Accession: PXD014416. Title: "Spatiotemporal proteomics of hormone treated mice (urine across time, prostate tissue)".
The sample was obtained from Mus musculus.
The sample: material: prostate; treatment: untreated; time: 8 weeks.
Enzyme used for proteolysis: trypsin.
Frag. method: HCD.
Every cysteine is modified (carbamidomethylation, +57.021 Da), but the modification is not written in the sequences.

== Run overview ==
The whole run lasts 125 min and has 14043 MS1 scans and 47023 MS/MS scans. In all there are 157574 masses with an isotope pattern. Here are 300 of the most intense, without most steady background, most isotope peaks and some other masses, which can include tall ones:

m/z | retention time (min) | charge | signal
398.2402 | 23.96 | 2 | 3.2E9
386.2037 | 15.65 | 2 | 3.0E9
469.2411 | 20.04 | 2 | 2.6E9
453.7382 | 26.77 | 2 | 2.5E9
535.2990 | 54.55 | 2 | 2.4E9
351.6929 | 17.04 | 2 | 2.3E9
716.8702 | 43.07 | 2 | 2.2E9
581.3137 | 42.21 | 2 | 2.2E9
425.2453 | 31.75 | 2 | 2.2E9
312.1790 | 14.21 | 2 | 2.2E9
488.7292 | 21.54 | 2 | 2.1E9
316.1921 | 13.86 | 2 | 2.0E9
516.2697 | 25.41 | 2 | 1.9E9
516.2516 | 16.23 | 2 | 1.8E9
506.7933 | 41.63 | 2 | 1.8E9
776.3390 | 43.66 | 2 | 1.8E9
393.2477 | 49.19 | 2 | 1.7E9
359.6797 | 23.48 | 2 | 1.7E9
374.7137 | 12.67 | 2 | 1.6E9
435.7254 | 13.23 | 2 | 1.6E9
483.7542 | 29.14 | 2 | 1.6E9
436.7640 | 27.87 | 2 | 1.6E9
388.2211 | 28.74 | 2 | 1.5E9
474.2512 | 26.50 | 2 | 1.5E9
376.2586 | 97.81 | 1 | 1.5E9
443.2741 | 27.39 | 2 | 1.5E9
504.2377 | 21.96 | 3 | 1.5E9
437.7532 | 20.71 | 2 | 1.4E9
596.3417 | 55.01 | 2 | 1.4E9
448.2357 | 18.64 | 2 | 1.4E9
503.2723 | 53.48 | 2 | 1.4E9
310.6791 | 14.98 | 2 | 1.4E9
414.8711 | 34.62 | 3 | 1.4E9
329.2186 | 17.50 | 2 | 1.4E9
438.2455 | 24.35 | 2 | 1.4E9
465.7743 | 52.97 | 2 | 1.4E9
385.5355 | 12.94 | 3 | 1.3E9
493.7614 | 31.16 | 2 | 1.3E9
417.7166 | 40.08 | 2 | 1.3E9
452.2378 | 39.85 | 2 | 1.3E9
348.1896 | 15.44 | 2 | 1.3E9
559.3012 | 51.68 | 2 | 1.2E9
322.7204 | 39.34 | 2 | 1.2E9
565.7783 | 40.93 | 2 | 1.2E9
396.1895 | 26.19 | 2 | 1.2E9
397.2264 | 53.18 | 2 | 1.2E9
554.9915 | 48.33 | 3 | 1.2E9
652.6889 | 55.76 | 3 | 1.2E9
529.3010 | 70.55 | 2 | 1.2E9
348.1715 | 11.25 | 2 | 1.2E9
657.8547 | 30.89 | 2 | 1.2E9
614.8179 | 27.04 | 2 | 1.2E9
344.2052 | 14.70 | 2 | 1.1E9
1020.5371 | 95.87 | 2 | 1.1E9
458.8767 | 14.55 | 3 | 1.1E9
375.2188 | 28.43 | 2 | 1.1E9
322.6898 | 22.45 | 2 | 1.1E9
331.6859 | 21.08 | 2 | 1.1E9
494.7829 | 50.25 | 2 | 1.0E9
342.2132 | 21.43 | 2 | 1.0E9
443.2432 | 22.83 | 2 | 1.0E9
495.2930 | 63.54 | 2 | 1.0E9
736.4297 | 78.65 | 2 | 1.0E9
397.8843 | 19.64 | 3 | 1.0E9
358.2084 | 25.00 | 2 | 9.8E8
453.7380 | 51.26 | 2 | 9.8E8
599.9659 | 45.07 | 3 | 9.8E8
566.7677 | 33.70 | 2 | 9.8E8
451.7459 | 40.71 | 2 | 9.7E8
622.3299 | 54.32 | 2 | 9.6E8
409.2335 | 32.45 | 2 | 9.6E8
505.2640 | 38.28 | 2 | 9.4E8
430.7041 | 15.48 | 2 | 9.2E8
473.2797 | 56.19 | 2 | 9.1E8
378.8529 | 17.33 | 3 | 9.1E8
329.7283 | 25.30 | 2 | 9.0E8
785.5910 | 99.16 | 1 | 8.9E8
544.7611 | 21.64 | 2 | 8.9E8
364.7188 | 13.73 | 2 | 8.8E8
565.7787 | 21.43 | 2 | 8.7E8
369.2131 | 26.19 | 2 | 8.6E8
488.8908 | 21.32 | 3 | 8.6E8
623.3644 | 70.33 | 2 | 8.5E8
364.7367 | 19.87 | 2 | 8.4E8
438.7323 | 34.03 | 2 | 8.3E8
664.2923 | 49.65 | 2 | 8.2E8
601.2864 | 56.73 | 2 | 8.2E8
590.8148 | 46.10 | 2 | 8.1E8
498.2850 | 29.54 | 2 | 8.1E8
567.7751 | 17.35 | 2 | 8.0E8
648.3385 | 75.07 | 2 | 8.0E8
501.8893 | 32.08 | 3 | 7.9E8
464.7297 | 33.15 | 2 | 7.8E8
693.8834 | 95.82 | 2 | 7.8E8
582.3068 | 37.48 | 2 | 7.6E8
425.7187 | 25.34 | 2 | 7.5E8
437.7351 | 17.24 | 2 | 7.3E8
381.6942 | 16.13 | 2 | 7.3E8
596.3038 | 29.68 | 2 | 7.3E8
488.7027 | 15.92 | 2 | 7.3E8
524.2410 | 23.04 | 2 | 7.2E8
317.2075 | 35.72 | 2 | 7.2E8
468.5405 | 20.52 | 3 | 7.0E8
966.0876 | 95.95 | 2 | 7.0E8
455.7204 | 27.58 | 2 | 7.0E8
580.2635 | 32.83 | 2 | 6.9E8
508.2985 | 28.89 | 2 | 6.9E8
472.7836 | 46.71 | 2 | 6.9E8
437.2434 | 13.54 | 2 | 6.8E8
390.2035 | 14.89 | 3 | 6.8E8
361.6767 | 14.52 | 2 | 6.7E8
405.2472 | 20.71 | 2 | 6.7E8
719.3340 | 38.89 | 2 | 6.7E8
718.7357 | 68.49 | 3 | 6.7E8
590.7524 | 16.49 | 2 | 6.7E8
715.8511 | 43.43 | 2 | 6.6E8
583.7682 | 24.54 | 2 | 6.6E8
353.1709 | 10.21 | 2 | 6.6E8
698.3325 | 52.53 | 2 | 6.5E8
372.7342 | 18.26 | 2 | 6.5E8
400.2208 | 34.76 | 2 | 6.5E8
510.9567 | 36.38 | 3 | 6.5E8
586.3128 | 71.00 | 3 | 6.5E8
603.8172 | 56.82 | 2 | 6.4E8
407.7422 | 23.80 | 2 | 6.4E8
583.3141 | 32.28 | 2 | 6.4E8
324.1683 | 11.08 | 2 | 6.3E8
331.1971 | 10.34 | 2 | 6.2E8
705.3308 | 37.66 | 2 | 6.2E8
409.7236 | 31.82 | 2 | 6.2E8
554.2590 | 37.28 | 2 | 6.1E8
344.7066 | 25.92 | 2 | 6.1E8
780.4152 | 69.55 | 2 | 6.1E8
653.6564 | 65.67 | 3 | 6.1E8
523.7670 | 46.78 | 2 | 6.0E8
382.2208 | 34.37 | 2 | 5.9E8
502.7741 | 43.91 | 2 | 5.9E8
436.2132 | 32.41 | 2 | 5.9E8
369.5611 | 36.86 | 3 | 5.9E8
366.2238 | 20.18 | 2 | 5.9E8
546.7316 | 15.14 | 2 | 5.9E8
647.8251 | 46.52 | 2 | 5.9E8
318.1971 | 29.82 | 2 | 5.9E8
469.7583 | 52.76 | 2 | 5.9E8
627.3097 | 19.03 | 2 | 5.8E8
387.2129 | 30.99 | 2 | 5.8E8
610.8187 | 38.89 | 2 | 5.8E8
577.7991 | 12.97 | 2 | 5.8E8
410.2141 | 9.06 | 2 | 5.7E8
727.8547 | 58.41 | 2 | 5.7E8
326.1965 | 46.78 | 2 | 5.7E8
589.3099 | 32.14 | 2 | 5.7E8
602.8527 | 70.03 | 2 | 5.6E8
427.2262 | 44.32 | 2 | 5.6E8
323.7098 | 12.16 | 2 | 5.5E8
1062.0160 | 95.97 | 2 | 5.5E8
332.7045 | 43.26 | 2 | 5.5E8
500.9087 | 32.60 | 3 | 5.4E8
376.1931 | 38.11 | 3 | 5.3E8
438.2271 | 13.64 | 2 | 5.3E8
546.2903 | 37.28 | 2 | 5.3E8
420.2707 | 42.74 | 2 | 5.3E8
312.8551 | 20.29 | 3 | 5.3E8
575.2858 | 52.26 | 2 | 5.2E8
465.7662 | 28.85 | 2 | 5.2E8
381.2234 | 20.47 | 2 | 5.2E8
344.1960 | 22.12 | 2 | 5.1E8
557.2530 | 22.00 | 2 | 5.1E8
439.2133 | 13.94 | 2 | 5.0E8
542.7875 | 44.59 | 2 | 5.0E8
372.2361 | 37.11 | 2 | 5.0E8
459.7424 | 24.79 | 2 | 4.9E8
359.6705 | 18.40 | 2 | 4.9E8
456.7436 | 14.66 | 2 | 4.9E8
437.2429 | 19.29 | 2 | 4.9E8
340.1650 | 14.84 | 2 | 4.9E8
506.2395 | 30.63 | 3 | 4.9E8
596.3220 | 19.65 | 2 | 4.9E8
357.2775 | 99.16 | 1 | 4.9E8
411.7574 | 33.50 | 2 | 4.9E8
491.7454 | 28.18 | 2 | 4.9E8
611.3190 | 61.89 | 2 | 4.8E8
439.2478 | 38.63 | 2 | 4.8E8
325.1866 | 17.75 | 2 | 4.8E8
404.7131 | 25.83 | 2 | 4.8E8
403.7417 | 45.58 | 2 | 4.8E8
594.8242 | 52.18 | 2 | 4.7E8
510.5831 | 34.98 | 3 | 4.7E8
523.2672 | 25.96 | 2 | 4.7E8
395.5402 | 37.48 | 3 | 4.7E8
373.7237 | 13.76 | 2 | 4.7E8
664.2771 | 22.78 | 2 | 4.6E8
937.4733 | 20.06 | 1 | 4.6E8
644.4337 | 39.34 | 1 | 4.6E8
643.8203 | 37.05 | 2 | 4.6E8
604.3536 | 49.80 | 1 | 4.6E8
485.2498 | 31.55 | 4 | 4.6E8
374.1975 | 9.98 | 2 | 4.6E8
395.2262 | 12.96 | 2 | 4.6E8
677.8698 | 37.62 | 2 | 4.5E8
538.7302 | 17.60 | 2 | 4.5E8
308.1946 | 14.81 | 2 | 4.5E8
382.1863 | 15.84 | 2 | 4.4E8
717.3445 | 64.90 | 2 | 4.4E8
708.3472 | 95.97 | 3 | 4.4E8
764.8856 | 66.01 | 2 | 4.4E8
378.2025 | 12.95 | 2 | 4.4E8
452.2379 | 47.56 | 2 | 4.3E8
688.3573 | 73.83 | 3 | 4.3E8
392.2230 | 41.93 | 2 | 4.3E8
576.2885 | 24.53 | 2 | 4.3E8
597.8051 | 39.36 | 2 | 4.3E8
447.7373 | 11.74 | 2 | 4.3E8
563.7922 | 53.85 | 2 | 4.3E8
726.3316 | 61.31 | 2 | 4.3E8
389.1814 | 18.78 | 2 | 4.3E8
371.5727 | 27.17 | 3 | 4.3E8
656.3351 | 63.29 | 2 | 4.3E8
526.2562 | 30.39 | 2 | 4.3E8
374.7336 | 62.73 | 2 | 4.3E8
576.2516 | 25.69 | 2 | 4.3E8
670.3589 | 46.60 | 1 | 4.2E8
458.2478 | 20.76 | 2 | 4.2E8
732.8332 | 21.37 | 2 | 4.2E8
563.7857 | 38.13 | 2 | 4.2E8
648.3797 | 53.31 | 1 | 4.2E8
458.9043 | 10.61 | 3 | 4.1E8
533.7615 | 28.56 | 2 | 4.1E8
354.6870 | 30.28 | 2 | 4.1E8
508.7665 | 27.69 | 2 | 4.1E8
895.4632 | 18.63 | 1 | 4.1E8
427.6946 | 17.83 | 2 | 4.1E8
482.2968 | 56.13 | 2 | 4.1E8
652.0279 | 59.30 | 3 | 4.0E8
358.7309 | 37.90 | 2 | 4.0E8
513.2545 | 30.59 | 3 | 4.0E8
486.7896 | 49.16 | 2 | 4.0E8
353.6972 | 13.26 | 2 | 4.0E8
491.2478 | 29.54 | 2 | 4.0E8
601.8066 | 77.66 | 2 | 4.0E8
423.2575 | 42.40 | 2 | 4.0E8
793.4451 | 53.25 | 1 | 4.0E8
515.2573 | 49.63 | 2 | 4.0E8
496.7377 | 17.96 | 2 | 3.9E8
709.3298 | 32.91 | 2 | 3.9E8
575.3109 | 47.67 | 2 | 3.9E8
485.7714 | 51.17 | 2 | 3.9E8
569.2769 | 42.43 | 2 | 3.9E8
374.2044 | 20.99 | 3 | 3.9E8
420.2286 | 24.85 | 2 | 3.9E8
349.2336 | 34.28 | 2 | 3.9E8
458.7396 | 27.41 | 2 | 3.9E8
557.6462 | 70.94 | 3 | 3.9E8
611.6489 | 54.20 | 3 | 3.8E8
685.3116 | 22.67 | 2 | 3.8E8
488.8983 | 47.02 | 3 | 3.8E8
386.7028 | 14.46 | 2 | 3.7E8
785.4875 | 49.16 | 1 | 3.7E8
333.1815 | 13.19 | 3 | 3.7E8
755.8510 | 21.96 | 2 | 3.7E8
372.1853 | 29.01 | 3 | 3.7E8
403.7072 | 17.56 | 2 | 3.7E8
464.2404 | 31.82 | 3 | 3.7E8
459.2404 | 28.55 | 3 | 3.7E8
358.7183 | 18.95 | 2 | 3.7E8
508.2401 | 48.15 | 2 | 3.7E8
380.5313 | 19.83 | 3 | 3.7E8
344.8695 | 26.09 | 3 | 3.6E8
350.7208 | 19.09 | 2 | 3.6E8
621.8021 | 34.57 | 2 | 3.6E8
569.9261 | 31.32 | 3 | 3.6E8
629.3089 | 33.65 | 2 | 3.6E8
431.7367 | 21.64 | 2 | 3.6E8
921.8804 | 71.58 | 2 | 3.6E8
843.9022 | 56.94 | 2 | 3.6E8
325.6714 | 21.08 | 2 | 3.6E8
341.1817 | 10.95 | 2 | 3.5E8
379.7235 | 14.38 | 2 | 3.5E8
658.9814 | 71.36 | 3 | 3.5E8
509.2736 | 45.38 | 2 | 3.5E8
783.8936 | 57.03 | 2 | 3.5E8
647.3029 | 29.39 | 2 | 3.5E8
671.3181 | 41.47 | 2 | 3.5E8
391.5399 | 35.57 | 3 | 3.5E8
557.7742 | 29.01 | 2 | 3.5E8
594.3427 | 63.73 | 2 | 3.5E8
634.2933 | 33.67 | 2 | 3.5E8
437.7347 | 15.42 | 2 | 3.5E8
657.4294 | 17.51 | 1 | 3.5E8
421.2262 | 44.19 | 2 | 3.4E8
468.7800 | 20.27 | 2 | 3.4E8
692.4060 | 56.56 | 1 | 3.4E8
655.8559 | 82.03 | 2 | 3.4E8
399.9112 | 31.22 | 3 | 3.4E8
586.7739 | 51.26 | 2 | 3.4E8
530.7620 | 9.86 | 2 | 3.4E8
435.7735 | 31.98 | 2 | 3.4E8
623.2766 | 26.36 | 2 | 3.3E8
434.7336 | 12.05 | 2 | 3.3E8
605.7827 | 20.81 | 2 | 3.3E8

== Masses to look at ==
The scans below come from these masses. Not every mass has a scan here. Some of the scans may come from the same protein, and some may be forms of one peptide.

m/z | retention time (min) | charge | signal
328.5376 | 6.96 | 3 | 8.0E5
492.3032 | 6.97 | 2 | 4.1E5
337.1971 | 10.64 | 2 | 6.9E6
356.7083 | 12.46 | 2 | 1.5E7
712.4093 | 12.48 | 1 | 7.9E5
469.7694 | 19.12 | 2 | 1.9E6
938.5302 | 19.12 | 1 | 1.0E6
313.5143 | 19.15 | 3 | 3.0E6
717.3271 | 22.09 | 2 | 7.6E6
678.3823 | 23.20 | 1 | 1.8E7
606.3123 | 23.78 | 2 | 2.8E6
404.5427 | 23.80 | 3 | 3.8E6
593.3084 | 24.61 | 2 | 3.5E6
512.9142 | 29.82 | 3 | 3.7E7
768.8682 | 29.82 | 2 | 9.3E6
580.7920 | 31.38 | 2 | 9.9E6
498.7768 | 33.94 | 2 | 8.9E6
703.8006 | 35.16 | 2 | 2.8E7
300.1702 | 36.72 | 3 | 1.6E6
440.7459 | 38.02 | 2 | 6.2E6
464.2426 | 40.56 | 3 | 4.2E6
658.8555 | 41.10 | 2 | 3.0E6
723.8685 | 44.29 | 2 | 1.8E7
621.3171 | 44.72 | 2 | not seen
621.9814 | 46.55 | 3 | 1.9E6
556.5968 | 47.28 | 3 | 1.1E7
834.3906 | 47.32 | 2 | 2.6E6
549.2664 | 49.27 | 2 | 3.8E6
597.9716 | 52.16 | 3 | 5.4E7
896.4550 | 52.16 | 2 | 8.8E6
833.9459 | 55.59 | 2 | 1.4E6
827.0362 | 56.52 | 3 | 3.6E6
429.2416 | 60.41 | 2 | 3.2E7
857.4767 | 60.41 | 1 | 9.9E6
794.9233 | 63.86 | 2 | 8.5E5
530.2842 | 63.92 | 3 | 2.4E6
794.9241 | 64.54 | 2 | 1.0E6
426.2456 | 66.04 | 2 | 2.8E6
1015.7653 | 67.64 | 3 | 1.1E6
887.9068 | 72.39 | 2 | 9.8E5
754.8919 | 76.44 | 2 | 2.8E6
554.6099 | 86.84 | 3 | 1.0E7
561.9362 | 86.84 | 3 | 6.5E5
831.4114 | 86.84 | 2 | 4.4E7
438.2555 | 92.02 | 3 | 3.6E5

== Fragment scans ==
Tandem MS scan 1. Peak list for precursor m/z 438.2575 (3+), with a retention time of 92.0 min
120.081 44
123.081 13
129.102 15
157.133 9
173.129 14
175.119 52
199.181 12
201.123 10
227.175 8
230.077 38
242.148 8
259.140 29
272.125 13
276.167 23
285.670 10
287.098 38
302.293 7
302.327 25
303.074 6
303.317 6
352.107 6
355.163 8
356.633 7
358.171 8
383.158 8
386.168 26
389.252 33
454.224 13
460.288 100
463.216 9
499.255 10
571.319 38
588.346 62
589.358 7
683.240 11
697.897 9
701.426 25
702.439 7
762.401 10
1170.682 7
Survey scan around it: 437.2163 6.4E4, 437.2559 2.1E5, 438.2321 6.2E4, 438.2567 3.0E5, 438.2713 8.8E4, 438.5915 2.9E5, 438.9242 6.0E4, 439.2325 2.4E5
Interpreted peaks:
175.119	y1
276.167	y2
389.252	y3
460.288	y4
588.346	y5
701.426	y6
230.077	b2
287.098	b3
386.168	b4
499.255	b5
259.140	y2-NH3
571.319	y5-NH3
285.670	y5-H2O++
358.171	a4
199.181	LL-CO internal
227.175	LL internal
242.148	LQ internal
272.125	DGV internal
Peptide matches:
- NDGVLLLQALTR - firm, 99%

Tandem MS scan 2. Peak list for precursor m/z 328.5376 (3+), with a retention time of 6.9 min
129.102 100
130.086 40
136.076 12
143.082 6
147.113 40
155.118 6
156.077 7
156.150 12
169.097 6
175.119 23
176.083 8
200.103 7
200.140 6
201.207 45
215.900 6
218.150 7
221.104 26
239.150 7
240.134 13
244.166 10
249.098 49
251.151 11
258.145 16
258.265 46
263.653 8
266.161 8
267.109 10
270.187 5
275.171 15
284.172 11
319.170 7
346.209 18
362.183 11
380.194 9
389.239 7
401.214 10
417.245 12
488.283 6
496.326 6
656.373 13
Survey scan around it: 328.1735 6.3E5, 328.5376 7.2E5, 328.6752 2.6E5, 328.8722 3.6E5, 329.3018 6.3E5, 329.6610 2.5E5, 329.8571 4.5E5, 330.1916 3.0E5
Interpreted peaks:
147.113	y1
218.150	y2
275.171	y3
346.209	y4
417.245	y5
488.283	y6
656.373	y8
200.140	b2
496.326	b5
129.102	y1-H2O
130.086	y1-NH3
258.145	y3-NH3
200.103	AAG internal
240.134	PAA internal
Peptide matches:
- AKKPAAAAGAK - firm, 99%

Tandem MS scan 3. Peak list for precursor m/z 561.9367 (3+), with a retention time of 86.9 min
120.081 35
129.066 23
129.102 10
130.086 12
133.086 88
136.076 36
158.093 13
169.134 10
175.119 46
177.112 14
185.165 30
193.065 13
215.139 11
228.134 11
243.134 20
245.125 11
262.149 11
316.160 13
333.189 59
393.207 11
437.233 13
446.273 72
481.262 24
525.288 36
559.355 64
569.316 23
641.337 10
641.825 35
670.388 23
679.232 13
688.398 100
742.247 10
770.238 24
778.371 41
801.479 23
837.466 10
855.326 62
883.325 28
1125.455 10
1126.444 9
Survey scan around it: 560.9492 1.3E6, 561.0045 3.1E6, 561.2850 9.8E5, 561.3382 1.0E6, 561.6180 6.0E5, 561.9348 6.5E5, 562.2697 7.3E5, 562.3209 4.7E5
Interpreted peaks:
175.119	y1
262.149	y2
333.189	y3
446.273	y4
559.355	y5
688.398	y6
801.479	y7
641.825	y11++
778.371	y14++
129.066	b2
770.238	b8
883.325	b9
1125.455	b11
245.125	y2-NH3
316.160	y3-NH3
670.388	y6-H2O
158.093	a3
742.247	a8
855.326	a9
215.139	IE-CO internal
243.134	IE internal
Peptide matches:
- GAGTDEGCLIEILASR and a sodium ion in place of a proton (+21.982 Da), position not fixed by the fragments - good, 90%

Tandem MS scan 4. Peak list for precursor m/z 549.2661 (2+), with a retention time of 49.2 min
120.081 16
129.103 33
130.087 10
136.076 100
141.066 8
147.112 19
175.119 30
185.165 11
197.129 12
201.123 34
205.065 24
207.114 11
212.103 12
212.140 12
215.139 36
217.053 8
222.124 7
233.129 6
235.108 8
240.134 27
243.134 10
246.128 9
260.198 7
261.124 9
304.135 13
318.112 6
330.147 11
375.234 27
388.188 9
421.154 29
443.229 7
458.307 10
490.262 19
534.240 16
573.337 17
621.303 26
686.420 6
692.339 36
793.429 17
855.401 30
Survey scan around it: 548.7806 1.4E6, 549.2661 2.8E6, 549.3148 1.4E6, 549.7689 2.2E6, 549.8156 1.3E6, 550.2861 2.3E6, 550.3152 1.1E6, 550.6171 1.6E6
Interpreted peaks:
175.119	y1
375.234	y3
490.262	y4
621.303	y5
692.339	y6
855.401	y7
243.134	b2
388.188	b3-H2O
215.139	a2
201.123	IS internal
207.114	YA-CO internal
235.108	YA internal
318.112	AMD internal
136.076	immonium Y
Peptide matches:
- ELYAMDISR - firm, 99%

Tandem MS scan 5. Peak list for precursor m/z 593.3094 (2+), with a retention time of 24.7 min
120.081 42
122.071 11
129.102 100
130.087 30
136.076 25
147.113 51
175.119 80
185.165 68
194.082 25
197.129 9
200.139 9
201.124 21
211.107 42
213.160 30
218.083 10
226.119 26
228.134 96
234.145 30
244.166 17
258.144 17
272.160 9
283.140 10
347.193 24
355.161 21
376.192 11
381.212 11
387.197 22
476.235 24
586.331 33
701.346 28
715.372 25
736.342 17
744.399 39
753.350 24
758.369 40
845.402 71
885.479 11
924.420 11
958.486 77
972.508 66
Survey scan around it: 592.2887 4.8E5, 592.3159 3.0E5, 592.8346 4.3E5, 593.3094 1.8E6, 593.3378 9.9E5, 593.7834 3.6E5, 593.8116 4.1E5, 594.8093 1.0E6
Interpreted peaks:
147.113	y1
347.193	y3
476.235	y4
701.346	y6
758.369	y7
845.402	y8
958.486	y9
228.134	b2
129.102	y1-H2O
130.087	y1-NH3
258.144	y2-H2O
211.107	b2-NH3
200.139	a2
283.140	GPQ internal
355.161	PQE internal
Peptide matches:
- VQLSGPQEAEK - firm, 99%

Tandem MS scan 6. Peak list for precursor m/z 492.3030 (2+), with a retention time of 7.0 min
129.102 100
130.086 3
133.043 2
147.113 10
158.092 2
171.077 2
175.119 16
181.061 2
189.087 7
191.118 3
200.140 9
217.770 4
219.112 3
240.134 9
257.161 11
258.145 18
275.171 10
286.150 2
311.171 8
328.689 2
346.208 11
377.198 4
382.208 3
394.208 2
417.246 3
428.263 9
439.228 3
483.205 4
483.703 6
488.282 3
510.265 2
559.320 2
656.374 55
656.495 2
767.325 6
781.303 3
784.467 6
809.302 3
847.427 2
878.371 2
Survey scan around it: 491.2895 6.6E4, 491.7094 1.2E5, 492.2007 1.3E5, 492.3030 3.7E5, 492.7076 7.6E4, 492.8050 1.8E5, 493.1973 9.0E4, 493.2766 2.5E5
The same neutral mass as scan 2, in a different charge state and at about the same time. Recurring here: scan 2's b2, y1, y3, y4, y5, y6 and y8.
Interpreted peaks:
147.113	y1
275.171	y3
346.208	y4
417.246	y5
488.282	y6
559.320	y7
656.374	y8
328.689	y8++
784.467	y9
200.140	b2
129.102	y1-H2O
130.086	y1-NH3
257.161	y3-H2O
258.145	y3-NH3
240.134	PAA internal
311.171	PAAA internal
382.208	PAAAA internal
439.228	PAAAAG internal
Peptide matches:
- AKKPAAAAGAK - firm, 99%

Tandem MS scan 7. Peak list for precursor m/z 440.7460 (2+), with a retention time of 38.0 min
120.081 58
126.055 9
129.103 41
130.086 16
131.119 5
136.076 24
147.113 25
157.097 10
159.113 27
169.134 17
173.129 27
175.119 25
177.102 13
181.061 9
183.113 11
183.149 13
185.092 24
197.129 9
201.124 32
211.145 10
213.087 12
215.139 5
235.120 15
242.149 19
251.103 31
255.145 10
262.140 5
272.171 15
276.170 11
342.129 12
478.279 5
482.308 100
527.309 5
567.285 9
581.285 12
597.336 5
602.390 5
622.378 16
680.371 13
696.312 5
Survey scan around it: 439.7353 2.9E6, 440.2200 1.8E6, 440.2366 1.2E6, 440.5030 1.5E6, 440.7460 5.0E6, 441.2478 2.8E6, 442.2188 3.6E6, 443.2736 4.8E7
Interpreted peaks:
175.119	y1
272.171	y2
482.308	y4
597.336	y5
255.145	y2-NH3
159.113	a2
Peptide matches:
- SVPDPLPR - good, 95%

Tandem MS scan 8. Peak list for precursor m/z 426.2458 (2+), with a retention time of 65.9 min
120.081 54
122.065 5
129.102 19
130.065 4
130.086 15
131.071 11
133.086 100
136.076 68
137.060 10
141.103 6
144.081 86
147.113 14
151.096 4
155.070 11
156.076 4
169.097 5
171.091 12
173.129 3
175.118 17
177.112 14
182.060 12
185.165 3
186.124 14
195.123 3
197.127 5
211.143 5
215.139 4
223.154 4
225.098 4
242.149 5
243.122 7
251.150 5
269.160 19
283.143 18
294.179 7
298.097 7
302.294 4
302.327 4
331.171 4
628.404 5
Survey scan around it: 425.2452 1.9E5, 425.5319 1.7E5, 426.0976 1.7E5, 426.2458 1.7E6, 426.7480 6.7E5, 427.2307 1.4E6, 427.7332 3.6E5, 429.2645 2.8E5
Interpreted peaks: no assignments
Peptide matches: unidentified

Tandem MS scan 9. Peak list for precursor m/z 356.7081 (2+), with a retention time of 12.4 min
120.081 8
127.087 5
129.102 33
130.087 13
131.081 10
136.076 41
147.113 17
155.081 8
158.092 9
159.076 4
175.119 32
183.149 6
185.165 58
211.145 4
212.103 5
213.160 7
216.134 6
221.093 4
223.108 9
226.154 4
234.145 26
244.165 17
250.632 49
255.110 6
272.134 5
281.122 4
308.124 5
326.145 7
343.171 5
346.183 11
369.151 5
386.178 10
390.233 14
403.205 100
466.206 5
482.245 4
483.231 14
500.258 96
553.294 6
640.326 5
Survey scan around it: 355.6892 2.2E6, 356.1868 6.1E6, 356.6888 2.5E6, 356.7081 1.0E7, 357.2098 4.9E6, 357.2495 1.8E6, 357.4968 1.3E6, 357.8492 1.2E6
Interpreted peaks:
175.119	y1
346.183	y3
403.205	y4
500.258	y5
250.632	y5++
213.160	b2
158.092	y1-NH3
272.134	y2-NH3
386.178	y4-NH3
483.231	y5-NH3
185.165	a2
127.087	PG-CO internal
155.081	PG internal
183.149	IP-CO internal
211.145	IP internal
212.103	PGG internal
326.145	PGGN internal
Peptide matches:
- VIPGGNR - good, 95%

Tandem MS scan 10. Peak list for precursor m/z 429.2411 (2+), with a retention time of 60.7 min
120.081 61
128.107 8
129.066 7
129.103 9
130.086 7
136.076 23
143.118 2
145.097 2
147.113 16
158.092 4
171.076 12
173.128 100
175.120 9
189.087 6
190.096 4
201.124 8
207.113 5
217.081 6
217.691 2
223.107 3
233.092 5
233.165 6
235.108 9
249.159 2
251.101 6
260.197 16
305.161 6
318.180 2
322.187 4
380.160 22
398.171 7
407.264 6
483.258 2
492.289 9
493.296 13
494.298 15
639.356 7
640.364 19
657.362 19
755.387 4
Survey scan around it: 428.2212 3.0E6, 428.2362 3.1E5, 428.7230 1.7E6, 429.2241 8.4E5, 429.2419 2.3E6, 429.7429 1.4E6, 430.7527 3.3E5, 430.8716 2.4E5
Interpreted peaks:
147.113	y1
260.197	y2
407.264	y3
494.298	y4
657.362	y5
201.124	b2
129.103	y1-H2O
130.086	y1-NH3
639.356	y5-H2O
173.128	a2
207.113	SF-CO internal
223.107	YS-CO internal
233.092	YS-H2O internal
235.108	SF internal
251.101	YS internal
380.160	YSF-H2O internal
398.171	YSF internal
120.081	immonium F
136.076	immonium Y
Peptide matches:
- SLYSFIK - firm, 99%

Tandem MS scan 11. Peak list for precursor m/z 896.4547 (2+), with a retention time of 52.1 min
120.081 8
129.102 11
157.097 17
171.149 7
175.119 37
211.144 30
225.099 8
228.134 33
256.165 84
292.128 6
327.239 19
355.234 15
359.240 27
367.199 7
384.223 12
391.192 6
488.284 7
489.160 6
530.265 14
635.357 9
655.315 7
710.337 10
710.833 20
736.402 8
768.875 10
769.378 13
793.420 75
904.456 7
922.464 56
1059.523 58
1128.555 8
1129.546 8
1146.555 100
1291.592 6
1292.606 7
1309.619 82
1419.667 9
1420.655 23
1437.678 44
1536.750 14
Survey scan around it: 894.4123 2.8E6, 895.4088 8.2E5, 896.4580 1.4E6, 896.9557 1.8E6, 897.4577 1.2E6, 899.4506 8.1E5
Interpreted peaks:
175.119	y1
359.240	y3
488.284	y4
635.357	y5
736.402	y6
793.420	y7
922.464	y8
1059.523	y9
530.265	y9++
1146.555	y10
1309.619	y11
655.315	y11++
1437.678	y12
1536.750	y13
768.875	y13++
157.097	b2
256.165	b3
355.234	b4
904.456	y8-H2O
1128.555	y10-H2O
1419.667	y12-H2O
1420.655	y12-NH3
710.337	y12-H2O++
710.833	y12-NH3++
129.102	a2
327.239	a4
225.099	SH internal
228.134	VQ internal
292.128	QY internal
384.223	GVVQ internal
120.081	immonium F
769.378	y13++ 13C
Peptide matches:
- VGVVQYSHEGTFEAIR - firm, 99%

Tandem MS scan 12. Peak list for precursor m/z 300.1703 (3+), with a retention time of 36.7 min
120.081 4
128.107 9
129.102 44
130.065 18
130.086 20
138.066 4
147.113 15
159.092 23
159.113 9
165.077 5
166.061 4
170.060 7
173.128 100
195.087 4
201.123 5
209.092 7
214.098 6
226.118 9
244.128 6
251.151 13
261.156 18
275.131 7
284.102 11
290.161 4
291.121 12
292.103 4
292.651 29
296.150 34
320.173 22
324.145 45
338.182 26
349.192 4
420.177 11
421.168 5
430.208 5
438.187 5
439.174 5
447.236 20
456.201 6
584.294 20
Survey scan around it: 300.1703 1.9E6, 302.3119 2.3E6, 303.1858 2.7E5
Interpreted peaks:
147.113	y1
261.156	y2
447.236	y3
584.294	y4
292.651	y4++
349.192	y5++
201.123	b2
129.102	y1-H2O
130.086	y1-NH3
244.128	y2-NH3
430.208	y3-NH3
173.128	a2
251.151	LH internal
296.150	HW-CO internal
320.173	SLH-H2O internal
324.145	HW internal
338.182	SLH internal
438.187	HWN internal
159.092	immonium W
Peptide matches:
- ISLHWNK as its M+1 isotope - firm, 99%

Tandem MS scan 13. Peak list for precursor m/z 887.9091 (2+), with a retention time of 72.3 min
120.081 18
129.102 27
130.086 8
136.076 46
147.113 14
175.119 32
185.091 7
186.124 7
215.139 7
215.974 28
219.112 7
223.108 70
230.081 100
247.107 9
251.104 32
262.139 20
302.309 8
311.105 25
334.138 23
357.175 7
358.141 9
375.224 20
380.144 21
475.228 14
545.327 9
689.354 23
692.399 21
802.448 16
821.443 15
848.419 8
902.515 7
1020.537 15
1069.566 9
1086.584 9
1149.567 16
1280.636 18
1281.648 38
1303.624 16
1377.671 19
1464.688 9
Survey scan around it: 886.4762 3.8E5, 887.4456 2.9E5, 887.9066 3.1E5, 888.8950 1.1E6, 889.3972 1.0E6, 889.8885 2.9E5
Interpreted peaks:
147.113	y1
262.139	y2
375.224	y3
545.327	y5
692.399	y6
821.443	y7
1020.537	y9
1149.567	y10
1280.636	y11
1377.671	y12
1464.688	y13
311.105	b2
129.102	y1-H2O
130.086	y1-NH3
247.107	b2-CH4SO
334.138	b3-CH4SO
358.141	PME internal
120.081	immonium F
136.076	immonium Y
Peptide matches:
- YM[Oxidation]SPMEAQEFGILDK - good, 90%

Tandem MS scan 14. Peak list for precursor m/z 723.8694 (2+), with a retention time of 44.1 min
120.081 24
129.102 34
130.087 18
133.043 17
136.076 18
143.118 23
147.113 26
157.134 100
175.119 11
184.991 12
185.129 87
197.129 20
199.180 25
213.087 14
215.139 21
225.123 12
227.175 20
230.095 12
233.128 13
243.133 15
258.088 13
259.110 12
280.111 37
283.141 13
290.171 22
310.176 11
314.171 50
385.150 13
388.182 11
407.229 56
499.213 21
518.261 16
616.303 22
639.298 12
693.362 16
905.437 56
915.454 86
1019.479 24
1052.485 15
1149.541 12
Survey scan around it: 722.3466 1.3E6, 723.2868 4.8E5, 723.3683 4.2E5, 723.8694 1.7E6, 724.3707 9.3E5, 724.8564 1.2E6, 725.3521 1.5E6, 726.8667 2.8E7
Interpreted peaks:
147.113	y1
310.176	y2
407.229	y3
693.362	y6
905.437	y8
1019.479	y9
185.129	b2
314.171	b3
129.102	y1-H2O
130.087	y1-NH3
518.261	y4-NH3
157.134	a2
213.087	PD internal
215.139	IE-CO internal
225.123	IE-H2O internal
243.133	IE internal
499.213	PDSAQ internal
136.076	immonium Y
Peptide matches:
- AIEINPDSAQPYK as its M+1 isotope - good, 90%

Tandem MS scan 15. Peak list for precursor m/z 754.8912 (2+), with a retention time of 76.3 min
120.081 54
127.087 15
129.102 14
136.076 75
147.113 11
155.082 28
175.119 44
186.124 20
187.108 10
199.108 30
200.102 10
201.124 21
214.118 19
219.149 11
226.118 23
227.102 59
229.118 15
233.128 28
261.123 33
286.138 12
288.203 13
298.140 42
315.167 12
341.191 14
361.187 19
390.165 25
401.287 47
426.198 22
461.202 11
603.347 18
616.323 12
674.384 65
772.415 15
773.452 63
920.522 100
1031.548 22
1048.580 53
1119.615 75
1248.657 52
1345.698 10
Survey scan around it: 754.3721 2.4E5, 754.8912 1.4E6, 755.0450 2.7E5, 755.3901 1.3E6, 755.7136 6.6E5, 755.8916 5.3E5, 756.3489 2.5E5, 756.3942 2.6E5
Interpreted peaks:
175.119	y1
288.203	y2
401.287	y3
603.347	y5
674.384	y6
773.452	y7
920.522	y8
1048.580	y9
1119.615	y10
1248.657	y11
261.123	b2
390.165	b3
461.202	b4
1031.548	y9-NH3
616.323	y11-NH3++
233.128	a2
199.108	PE-CO internal
200.102	AQ internal
201.124	DI-CO internal
227.102	PE internal
229.118	DI internal
298.140	PEA internal
426.198	PEAQ internal
120.081	immonium F
136.076	immonium Y
Peptide matches:
- YPEAQFVASDILR - firm, 99%

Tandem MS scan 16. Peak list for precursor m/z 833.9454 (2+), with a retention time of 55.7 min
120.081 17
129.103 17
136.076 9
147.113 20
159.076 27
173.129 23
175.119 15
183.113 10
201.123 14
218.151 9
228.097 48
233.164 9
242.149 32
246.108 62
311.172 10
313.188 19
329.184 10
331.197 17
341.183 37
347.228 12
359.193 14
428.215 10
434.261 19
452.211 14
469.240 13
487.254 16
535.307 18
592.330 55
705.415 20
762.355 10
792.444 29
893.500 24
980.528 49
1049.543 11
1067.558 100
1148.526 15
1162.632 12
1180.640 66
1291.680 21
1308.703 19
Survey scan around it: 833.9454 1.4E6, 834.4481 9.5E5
Interpreted peaks:
147.113	y1
347.228	y3
434.261	y4
535.307	y5
592.330	y6
705.415	y7
792.444	y8
893.500	y9
980.528	y10
1067.558	y11
1180.640	y12
1308.703	y13
159.076	b2
246.108	b3
359.193	b4
487.254	b5
129.103	y1-H2O
1049.543	y11-H2O
1162.632	y12-H2O
1291.680	y13-NH3
228.097	b3-H2O
341.183	b4-H2O
469.240	b5-H2O
331.197	a4
173.129	SL-CO internal
183.113	SL-H2O internal
201.123	SL internal
242.149	LQ internal
311.172	SLQ-H2O internal
329.184	SLQ internal
Peptide matches:
- TGSLQLSSTSIGTSSLK - firm, 99%

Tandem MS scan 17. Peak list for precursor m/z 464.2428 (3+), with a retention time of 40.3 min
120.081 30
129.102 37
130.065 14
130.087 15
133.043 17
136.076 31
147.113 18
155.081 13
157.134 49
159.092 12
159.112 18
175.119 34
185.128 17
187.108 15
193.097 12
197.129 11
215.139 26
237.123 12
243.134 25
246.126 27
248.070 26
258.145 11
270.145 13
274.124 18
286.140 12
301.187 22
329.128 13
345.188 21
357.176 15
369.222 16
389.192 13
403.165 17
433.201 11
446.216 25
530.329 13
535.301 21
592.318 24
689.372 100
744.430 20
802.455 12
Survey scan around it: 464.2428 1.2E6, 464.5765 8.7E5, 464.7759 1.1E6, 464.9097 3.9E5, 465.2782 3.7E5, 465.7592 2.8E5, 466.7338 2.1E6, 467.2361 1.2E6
Interpreted peaks:
147.113	y1
301.187	y3
535.301	y5
592.318	y6
689.372	y7
345.188	y7++
802.455	y8
187.108	b2
129.102	y1-H2O
130.087	y1-NH3
329.128	b3-H2O
159.112	a2
389.192	PGPH internal
403.165	CLE internal
446.216	PGPHG internal
133.043	immonium C(cam)
Peptide matches:
- VSCLEIPGPHGPK - firm, 99%

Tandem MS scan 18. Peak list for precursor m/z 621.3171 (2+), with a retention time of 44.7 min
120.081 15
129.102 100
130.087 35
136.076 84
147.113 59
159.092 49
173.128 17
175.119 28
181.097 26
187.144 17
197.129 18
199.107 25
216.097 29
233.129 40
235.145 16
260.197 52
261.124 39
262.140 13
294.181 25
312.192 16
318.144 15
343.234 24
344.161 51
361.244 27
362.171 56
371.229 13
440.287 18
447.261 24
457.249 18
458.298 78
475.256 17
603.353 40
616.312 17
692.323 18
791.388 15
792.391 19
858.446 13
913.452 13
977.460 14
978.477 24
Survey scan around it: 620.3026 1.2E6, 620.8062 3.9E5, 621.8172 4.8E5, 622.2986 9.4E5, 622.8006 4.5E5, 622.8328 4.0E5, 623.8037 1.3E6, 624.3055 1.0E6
Interpreted peaks:
147.113	y1
260.197	y2
913.452	y7
216.097	b2
129.102	y1-H2O
130.087	y1-NH3
159.092	immonium W
Peptide matches:
- SQLSDWQHLK - good, 90%

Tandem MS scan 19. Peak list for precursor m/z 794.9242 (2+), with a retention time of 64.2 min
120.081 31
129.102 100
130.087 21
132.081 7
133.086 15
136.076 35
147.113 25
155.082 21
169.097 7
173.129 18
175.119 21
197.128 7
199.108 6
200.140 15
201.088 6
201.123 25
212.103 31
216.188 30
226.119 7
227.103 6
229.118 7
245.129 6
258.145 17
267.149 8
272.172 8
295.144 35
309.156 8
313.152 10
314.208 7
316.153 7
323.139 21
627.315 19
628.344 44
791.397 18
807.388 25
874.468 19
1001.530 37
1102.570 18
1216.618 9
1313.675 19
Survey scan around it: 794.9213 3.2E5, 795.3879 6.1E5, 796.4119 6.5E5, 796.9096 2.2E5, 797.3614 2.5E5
Interpreted peaks:
147.113	y1
791.397	y7
1001.530	y9
1102.570	y10
1216.618	y11
1313.675	b12
129.102	y1-H2O
130.087	y1-NH3
258.145	y2-H2O
313.152	PNT internal
627.315	PIGMLD internal
120.081	immonium F
Peptide matches:
- FKPNTPIGMLDVEK - good, 90%

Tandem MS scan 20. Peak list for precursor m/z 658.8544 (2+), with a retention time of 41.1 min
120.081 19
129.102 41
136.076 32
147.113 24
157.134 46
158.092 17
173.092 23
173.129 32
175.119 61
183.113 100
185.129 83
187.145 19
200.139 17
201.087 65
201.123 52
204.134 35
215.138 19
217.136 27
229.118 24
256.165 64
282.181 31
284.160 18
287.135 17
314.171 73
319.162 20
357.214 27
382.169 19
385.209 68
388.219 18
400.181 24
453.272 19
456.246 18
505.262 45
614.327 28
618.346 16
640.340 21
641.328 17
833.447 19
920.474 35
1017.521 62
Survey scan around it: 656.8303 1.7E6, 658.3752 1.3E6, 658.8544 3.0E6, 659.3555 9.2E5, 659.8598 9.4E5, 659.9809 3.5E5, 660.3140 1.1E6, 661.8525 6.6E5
Interpreted peaks:
147.113	y1
204.134	y2
319.162	y3
505.262	y5
618.346	y6
920.474	y9
1017.521	y10
201.123	b2
129.102	y1-H2O
183.113	b2-H2O
282.181	b3-H2O
173.129	a2
284.160	VPS internal
385.209	TVPS internal
400.181	PSNT internal
Peptide matches:
- VTVPSNTISVN[Deamidated]GK - firm, 99%

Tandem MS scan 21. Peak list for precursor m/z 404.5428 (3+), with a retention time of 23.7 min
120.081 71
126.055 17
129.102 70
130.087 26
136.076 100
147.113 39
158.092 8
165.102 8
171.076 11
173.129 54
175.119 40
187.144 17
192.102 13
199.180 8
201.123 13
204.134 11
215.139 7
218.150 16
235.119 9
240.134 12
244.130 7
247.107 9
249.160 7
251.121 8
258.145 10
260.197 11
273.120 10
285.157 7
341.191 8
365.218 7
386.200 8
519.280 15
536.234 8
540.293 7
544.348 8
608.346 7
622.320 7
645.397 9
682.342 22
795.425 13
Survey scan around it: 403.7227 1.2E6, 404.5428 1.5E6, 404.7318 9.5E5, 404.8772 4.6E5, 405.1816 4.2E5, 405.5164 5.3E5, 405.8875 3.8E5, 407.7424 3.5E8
Interpreted peaks:
147.113	y1
519.280	y4
682.342	y5
795.425	y6
129.102	y1-H2O
130.087	y1-NH3
258.145	y2-H2O
536.234	YDKE internal
136.076	immonium Y
Peptide matches:
- ESSLLYDKEK - good, 90%

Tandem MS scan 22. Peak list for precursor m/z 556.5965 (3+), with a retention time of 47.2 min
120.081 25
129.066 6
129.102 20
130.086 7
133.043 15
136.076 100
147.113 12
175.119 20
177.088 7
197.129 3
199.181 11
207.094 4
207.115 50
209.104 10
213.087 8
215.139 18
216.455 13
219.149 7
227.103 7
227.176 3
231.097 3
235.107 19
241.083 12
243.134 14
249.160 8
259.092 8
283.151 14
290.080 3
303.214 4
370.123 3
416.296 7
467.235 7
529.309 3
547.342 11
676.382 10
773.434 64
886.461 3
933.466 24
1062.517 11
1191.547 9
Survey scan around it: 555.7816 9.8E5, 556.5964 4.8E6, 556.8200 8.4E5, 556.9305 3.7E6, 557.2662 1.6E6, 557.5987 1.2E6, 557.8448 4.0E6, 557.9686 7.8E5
Interpreted peaks:
175.119	y1
303.214	y2
416.296	y3
547.342	y4
676.382	y5
773.434	y6
933.466	y7
467.235	y7++
1062.517	y8
1191.547	y9
235.107	b2
207.115	a2
215.139	LE-CO internal
227.103	PE internal
231.097	EE-CO internal
241.083	EE-H2O internal
243.134	LE internal
259.092	EE internal
290.080	EC internal
133.043	immonium C(cam)
136.076	immonium Y
Peptide matches:
- AYLEEECPEMLKR - firm, 99%

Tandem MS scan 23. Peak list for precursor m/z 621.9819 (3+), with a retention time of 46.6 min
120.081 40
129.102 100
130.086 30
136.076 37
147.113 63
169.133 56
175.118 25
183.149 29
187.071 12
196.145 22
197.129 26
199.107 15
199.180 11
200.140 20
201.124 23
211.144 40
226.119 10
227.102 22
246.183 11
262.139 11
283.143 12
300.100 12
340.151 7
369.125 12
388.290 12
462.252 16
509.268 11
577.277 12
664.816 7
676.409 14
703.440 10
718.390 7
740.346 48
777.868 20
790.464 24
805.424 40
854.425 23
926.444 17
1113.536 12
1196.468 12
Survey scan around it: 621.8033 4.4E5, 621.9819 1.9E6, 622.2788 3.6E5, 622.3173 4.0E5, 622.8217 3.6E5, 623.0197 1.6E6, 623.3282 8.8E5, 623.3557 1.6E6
Interpreted peaks:
147.113	y1
246.183	y2
718.390	y6
1113.536	y9
664.816	y12++
777.868	y14++
211.144	b2
129.102	y1-H2O
130.086	y1-NH3
183.149	a2
Peptide matches:
- LPVPEAGSHEEETELVK - good, 90%

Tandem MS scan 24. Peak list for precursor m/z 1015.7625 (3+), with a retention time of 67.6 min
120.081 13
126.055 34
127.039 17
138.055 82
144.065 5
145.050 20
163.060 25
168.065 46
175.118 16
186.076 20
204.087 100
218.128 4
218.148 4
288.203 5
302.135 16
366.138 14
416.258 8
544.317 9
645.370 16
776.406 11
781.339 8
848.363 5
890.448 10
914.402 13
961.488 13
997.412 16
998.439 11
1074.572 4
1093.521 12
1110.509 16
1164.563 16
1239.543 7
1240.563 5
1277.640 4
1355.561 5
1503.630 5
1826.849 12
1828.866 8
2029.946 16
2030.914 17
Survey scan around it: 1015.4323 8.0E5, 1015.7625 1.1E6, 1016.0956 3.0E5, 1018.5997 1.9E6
Interpreted peaks:
175.118	y1
288.203	y2
416.258	y3
544.317	y4
645.370	y5
776.406	y6
890.448	y7
961.488	y8
1074.572	y9
848.363	b8-H2O
138.055	oxonium HexNAc fragment
144.065	oxonium HexNAc fragment
168.065	oxonium HexNAc-2H2O
186.076	oxonium HexNAc-H2O
204.087	oxonium HexNAc
366.138	oxonium HexHexNAc
1826.849	Y0
2029.946	Y1
120.081	immonium F
Peptide matches:
- GTFTDCALAN[Glycan:HexNAc2Hex5]MTQQIR as its M+2 isotope - good, 90%

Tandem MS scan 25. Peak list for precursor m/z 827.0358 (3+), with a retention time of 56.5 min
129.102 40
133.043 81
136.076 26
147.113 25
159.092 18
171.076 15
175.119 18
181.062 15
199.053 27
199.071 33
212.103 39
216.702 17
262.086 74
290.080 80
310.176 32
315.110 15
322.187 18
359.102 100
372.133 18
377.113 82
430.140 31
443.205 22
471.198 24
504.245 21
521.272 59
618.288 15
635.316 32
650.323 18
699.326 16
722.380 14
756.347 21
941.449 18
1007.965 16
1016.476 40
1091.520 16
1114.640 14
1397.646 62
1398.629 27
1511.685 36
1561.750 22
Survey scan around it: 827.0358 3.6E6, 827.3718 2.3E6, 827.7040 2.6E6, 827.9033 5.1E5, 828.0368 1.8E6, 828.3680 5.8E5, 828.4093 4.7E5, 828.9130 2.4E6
Interpreted peaks:
147.113	y1
310.176	y2
521.272	y4
635.316	y5
1091.520	y9
1561.750	y12
1016.476	y17++
290.080	b2
377.113	b3
129.102	y1-H2O
504.245	y4-NH3
618.288	y5-NH3
1007.965	y17-NH3++
359.102	b3-H2O
430.140	b4-H2O
133.043	a1
262.086	a2
212.103	NP internal
315.110	PGC internal
372.133	PGCG internal
136.076	immonium Y
159.092	immonium W
Peptide matches:
- CESAPGCGVWQRPMIDNPNYK - good, 90%

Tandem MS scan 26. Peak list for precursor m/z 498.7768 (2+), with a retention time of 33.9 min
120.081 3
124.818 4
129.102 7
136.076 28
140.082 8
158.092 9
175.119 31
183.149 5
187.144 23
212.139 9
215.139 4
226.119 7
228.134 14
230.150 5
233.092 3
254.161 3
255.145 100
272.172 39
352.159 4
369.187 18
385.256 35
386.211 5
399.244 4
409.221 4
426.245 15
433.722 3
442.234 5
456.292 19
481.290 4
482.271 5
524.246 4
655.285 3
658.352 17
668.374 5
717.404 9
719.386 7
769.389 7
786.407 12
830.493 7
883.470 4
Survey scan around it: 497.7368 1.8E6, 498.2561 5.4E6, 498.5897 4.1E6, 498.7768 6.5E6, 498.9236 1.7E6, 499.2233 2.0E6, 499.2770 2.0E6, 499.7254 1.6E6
Interpreted peaks:
175.119	y1
385.256	y3
658.352	y6
786.407	y7
883.470	y8
442.234	y8++
158.092	y1-NH3
482.271	y4-H2O
769.389	y7-NH3
433.722	y8-NH3++
183.149	a2
Peptide matches:
- LPQGTDPLR - firm, 99%

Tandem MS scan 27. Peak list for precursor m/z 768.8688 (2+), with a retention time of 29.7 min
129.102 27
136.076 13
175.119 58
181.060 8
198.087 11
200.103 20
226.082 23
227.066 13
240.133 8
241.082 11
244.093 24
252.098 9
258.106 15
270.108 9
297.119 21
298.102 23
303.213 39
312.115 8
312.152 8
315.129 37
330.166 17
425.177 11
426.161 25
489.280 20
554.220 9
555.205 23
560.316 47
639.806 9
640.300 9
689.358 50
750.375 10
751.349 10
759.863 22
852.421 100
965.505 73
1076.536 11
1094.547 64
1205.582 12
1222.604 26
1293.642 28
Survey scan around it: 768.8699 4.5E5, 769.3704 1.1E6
Interpreted peaks:
175.119	y1
303.213	y2
489.280	y4
560.316	y5
689.358	y6
852.421	y7
965.505	y8
1094.547	y9
1222.604	y10
1293.642	y11
244.093	b2
315.129	b3
1076.536	y9-H2O
1205.582	y10-NH3
226.082	b2-H2O
227.066	b2-NH3
297.119	b3-H2O
298.102	b3-NH3
425.177	b4-H2O
426.161	b4-NH3
554.220	b5-H2O
555.205	b5-NH3
759.863	p-H2O++
200.103	AQ internal
136.076	immonium Y
Peptide matches:
- QDAQELYEAGEKR - firm, 99%

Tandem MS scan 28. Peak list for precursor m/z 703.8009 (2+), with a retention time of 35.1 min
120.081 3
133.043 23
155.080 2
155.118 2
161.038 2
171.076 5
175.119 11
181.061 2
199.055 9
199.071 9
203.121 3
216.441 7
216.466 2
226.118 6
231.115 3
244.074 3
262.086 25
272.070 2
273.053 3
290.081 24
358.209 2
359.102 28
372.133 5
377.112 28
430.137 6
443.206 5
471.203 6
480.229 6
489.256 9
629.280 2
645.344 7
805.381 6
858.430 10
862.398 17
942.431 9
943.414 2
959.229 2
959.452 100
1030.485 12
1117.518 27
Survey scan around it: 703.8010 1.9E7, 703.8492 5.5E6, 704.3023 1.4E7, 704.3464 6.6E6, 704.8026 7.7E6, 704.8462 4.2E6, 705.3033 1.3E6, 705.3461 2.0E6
Compared with scan 25, this peptide measures about 1072.50 Da lighter. Shared peaks include that scan's b2 and b3. Shifted by that mass, divided by the ion's charge: scan 25's y12 to 489.256 (y3 here), y17++ to 480.229 (y8++ here).
Interpreted peaks:
175.119	y1
489.256	y3
645.344	y5
805.381	y6
862.398	y7
959.452	y8
480.229	y8++
1030.485	y9
1117.518	y10
290.081	b2
377.112	b3
942.431	y8-NH3
272.070	b2-H2O
359.102	b3-H2O
430.137	b4-H2O
133.043	a1
262.086	a2
155.080	PG internal
226.118	APG internal
372.133	PGCG internal
471.203	PGCGV internal
Peptide matches:
- CESAPGCGVWQR - firm, 99%

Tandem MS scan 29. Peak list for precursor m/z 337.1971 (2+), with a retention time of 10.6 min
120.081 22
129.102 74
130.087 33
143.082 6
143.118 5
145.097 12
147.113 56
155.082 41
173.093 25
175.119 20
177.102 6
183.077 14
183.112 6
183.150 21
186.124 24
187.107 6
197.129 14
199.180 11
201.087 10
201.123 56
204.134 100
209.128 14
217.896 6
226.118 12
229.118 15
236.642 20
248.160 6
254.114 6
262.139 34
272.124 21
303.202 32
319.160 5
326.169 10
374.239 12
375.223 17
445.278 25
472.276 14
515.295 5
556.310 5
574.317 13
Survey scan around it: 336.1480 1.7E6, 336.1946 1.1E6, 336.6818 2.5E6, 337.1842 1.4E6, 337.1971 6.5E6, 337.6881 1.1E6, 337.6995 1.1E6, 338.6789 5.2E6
Interpreted peaks:
147.113	y1
204.134	y2
303.202	y3
374.239	y4
445.278	y5
574.317	y6
229.118	b2
129.102	y1-H2O
130.087	y1-NH3
186.124	y2-H2O
187.107	y2-NH3
556.310	y6-H2O
201.123	a2
143.082	AA internal
173.093	EA-CO internal
183.077	EA-H2O internal
201.087	EA internal
254.114	EAA-H2O internal
272.124	EAA internal
Peptide matches:
- VEAAVGK - firm, 99%

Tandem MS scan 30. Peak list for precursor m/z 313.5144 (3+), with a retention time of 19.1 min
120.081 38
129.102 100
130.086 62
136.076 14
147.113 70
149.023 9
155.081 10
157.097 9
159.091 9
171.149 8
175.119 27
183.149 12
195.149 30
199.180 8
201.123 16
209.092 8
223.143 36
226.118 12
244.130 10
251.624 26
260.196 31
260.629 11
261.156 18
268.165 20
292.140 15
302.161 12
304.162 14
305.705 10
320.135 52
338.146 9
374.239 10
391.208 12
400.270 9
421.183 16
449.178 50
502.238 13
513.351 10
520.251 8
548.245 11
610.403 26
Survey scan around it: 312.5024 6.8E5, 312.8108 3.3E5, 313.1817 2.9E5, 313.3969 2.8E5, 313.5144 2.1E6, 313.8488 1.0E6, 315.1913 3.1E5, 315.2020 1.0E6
Interpreted peaks:
147.113	y1
260.196	y2
338.146	b3
129.102	y1-H2O
130.086	y1-NH3
320.135	b3-H2O
449.178	b4-H2O
548.245	b5-H2O
Peptide matches:
- EAHEVILK - good, 90%

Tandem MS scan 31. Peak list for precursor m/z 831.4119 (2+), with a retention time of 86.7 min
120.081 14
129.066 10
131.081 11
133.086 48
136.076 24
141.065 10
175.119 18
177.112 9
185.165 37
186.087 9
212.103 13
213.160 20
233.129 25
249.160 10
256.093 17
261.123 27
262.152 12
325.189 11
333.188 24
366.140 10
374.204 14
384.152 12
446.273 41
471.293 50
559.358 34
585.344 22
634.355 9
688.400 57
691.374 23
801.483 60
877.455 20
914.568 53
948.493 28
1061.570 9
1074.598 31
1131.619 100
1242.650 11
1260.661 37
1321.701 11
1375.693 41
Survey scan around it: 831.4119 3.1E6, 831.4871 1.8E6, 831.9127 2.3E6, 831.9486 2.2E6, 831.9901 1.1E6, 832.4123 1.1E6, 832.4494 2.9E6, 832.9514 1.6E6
Compared with scan 3, this peptide measures about 21.98 Da lighter. Recurring here: that scan's b2, y1, y2, y3, y4, y5, y6 and y7.
Interpreted peaks:
175.119	y1
262.152	y2
333.188	y3
446.273	y4
559.358	y5
688.400	y6
801.483	y7
914.568	y8
1074.598	y9
1131.619	y10
1260.661	y11
1375.693	y12
129.066	b2
186.087	b3
1242.650	y11-H2O
384.152	b5-H2O
Peptide matches:
- GAGTDEGCLIEILASR - firm, 99%
Probably co-isolated: IVEPYIAWGYPNLK (2+), giving b2 213.160, y4 471.293, y5 634.355, y6 691.374, y7 877.455, y8 948.493, y11 1321.701

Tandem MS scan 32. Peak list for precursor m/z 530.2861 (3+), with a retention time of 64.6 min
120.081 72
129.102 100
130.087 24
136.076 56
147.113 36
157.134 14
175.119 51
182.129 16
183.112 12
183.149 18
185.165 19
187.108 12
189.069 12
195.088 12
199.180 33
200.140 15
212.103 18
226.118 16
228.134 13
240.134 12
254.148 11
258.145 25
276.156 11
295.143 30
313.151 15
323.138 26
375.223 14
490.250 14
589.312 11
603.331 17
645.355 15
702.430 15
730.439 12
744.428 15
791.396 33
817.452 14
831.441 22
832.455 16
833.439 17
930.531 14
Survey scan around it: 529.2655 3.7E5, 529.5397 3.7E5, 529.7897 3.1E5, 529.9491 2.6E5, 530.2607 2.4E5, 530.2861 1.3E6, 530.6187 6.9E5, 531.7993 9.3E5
Interpreted peaks:
147.113	y1
276.156	y2
375.223	y3
490.250	y4
603.331	y5
791.396	y7
129.102	y1-H2O
130.087	y1-NH3
258.145	y2-H2O
313.151	PNT internal
120.081	immonium F
Peptide matches:
- FKPNTPIGMLDVEK - good, 90%

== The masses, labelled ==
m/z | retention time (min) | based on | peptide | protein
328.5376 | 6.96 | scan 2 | AKKPAAAAGAK | H1-3 (or a close relative)
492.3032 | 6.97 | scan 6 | AKKPAAAAGAK | H1-3 (or a close relative)
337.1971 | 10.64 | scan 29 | VEAAVGK | Gstt1
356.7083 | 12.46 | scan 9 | VIPGGNR | Azgp1
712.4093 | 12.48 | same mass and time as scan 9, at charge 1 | VIPGGNR | Azgp1
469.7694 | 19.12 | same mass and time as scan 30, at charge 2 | EAHEVILK | Gstt1
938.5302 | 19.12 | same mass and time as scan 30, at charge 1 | EAHEVILK | Gstt1
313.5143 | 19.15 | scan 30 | EAHEVILK | Gstt1
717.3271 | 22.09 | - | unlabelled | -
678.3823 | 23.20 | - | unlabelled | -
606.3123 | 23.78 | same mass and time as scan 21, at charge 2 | ESSLLYDKEK | Erap1
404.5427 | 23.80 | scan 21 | ESSLLYDKEK | Erap1
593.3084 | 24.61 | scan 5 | VQLSGPQEAEK | Cops3
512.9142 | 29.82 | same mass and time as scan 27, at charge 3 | QDAQELYEAGEKR | Anxa4
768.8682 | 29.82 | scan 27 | QDAQELYEAGEKR | Anxa4
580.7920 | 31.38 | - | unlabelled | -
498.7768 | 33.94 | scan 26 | LPQGTDPLR | Manba
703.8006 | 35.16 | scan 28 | CESAPGCGVWQR | Canx
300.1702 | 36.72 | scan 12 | ISLHWNK as its M+1 isotope | Azgp1
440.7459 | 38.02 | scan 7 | SVPDPLPR | Cobll1
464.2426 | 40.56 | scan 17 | VSCLEIPGPHGPK | Col6a2
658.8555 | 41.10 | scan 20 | VTVPSNTISVN[Deamidated]GK | Cobll1
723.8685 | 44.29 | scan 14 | AIEINPDSAQPYK as its M+1 isotope | -
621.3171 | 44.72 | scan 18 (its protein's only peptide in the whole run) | SQLSDWQHLK | Sun1 (rests on one peptide)
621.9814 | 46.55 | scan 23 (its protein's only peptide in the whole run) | LPVPEAGSHEEETELVK | Tor1aip2 (rests on one peptide)
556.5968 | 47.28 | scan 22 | AYLEEECPEMLKR | Azgp1
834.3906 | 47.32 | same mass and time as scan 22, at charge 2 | AYLEEECPEMLKR | Azgp1
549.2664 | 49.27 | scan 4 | ELYAMDISR | Cobll1
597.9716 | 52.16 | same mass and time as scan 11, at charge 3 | VGVVQYSHEGTFEAIR | Col6a2
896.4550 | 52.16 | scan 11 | VGVVQYSHEGTFEAIR | Col6a2
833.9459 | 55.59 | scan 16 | TGSLQLSSTSIGTSSLK | Cobll1
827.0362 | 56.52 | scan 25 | CESAPGCGVWQRPMIDNPNYK | Canx
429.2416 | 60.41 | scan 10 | SLYSFIK | Anxa4
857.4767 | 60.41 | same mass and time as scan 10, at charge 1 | SLYSFIK | Anxa4
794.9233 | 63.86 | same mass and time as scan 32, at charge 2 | FKPNTPIGMLDVEK | Cobll1
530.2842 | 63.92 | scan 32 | FKPNTPIGMLDVEK | Cobll1
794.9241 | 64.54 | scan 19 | FKPNTPIGMLDVEK | Cobll1
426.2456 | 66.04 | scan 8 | unlabelled | -
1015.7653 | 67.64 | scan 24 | GTFTDCALAN[Glycan:HexNAc2Hex5]MTQQIR as its M+2 isotope | Col6a2
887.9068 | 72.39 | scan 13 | YM[Oxidation]SPMEAQEFGILDK | Clpp
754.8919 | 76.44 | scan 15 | YPEAQFVASDILR | Dnajc7
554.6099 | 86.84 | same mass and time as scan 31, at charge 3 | GAGTDEGCLIEILASR | Anxa4
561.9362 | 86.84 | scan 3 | GAGTDEGCLIEILASR plus a sodium ion in place of a proton (+21.982 Da), site not determined | Anxa4
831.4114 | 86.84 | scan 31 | GAGTDEGCLIEILASR | Anxa4
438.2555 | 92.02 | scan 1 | NDGVLLLQALTR | Uso1

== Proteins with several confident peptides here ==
- Scans 3, 10, 27 and 31: 3 peptides of Annexin A4 (Anxa4, P97429). These scans cover residues 101-116, 173-185 and 294-300 of its 319 residues.
- Scans 4, 7, 16, 19, 20 and 32: 5 peptides of Cordon-bleu protein-like 1 (Cobll1, Q3UMF0). These scans cover residues 4-11, 156-169, 256-264, 382-398 and 1246-1258 of its 1273 residues.
- Scans 9, 12 and 22: 3 peptides of Zinc-alpha-2-glycoprotein (Azgp1, Q64726). These scans cover residues 175-187, 210-216 and 230-236 of its 307 residues.
- Scans 11, 17 and 24: 3 peptides of Collagen alpha-2(VI) chain (Col6a2, Q02788). These scans cover residues 146-161, 264-276 and 675-690 of its 1034 residues.
- Scans 25 and 28: 2 peptides of Calnexin (Canx, P35564). These scans cover residues 361-381 of its 591 residues.
- Scans 29 and 30: 2 peptides of Glutathione S-transferase theta-1 (Gstt1, Q64471). These scans cover residues 198-204 and 209-216 of its 240 residues.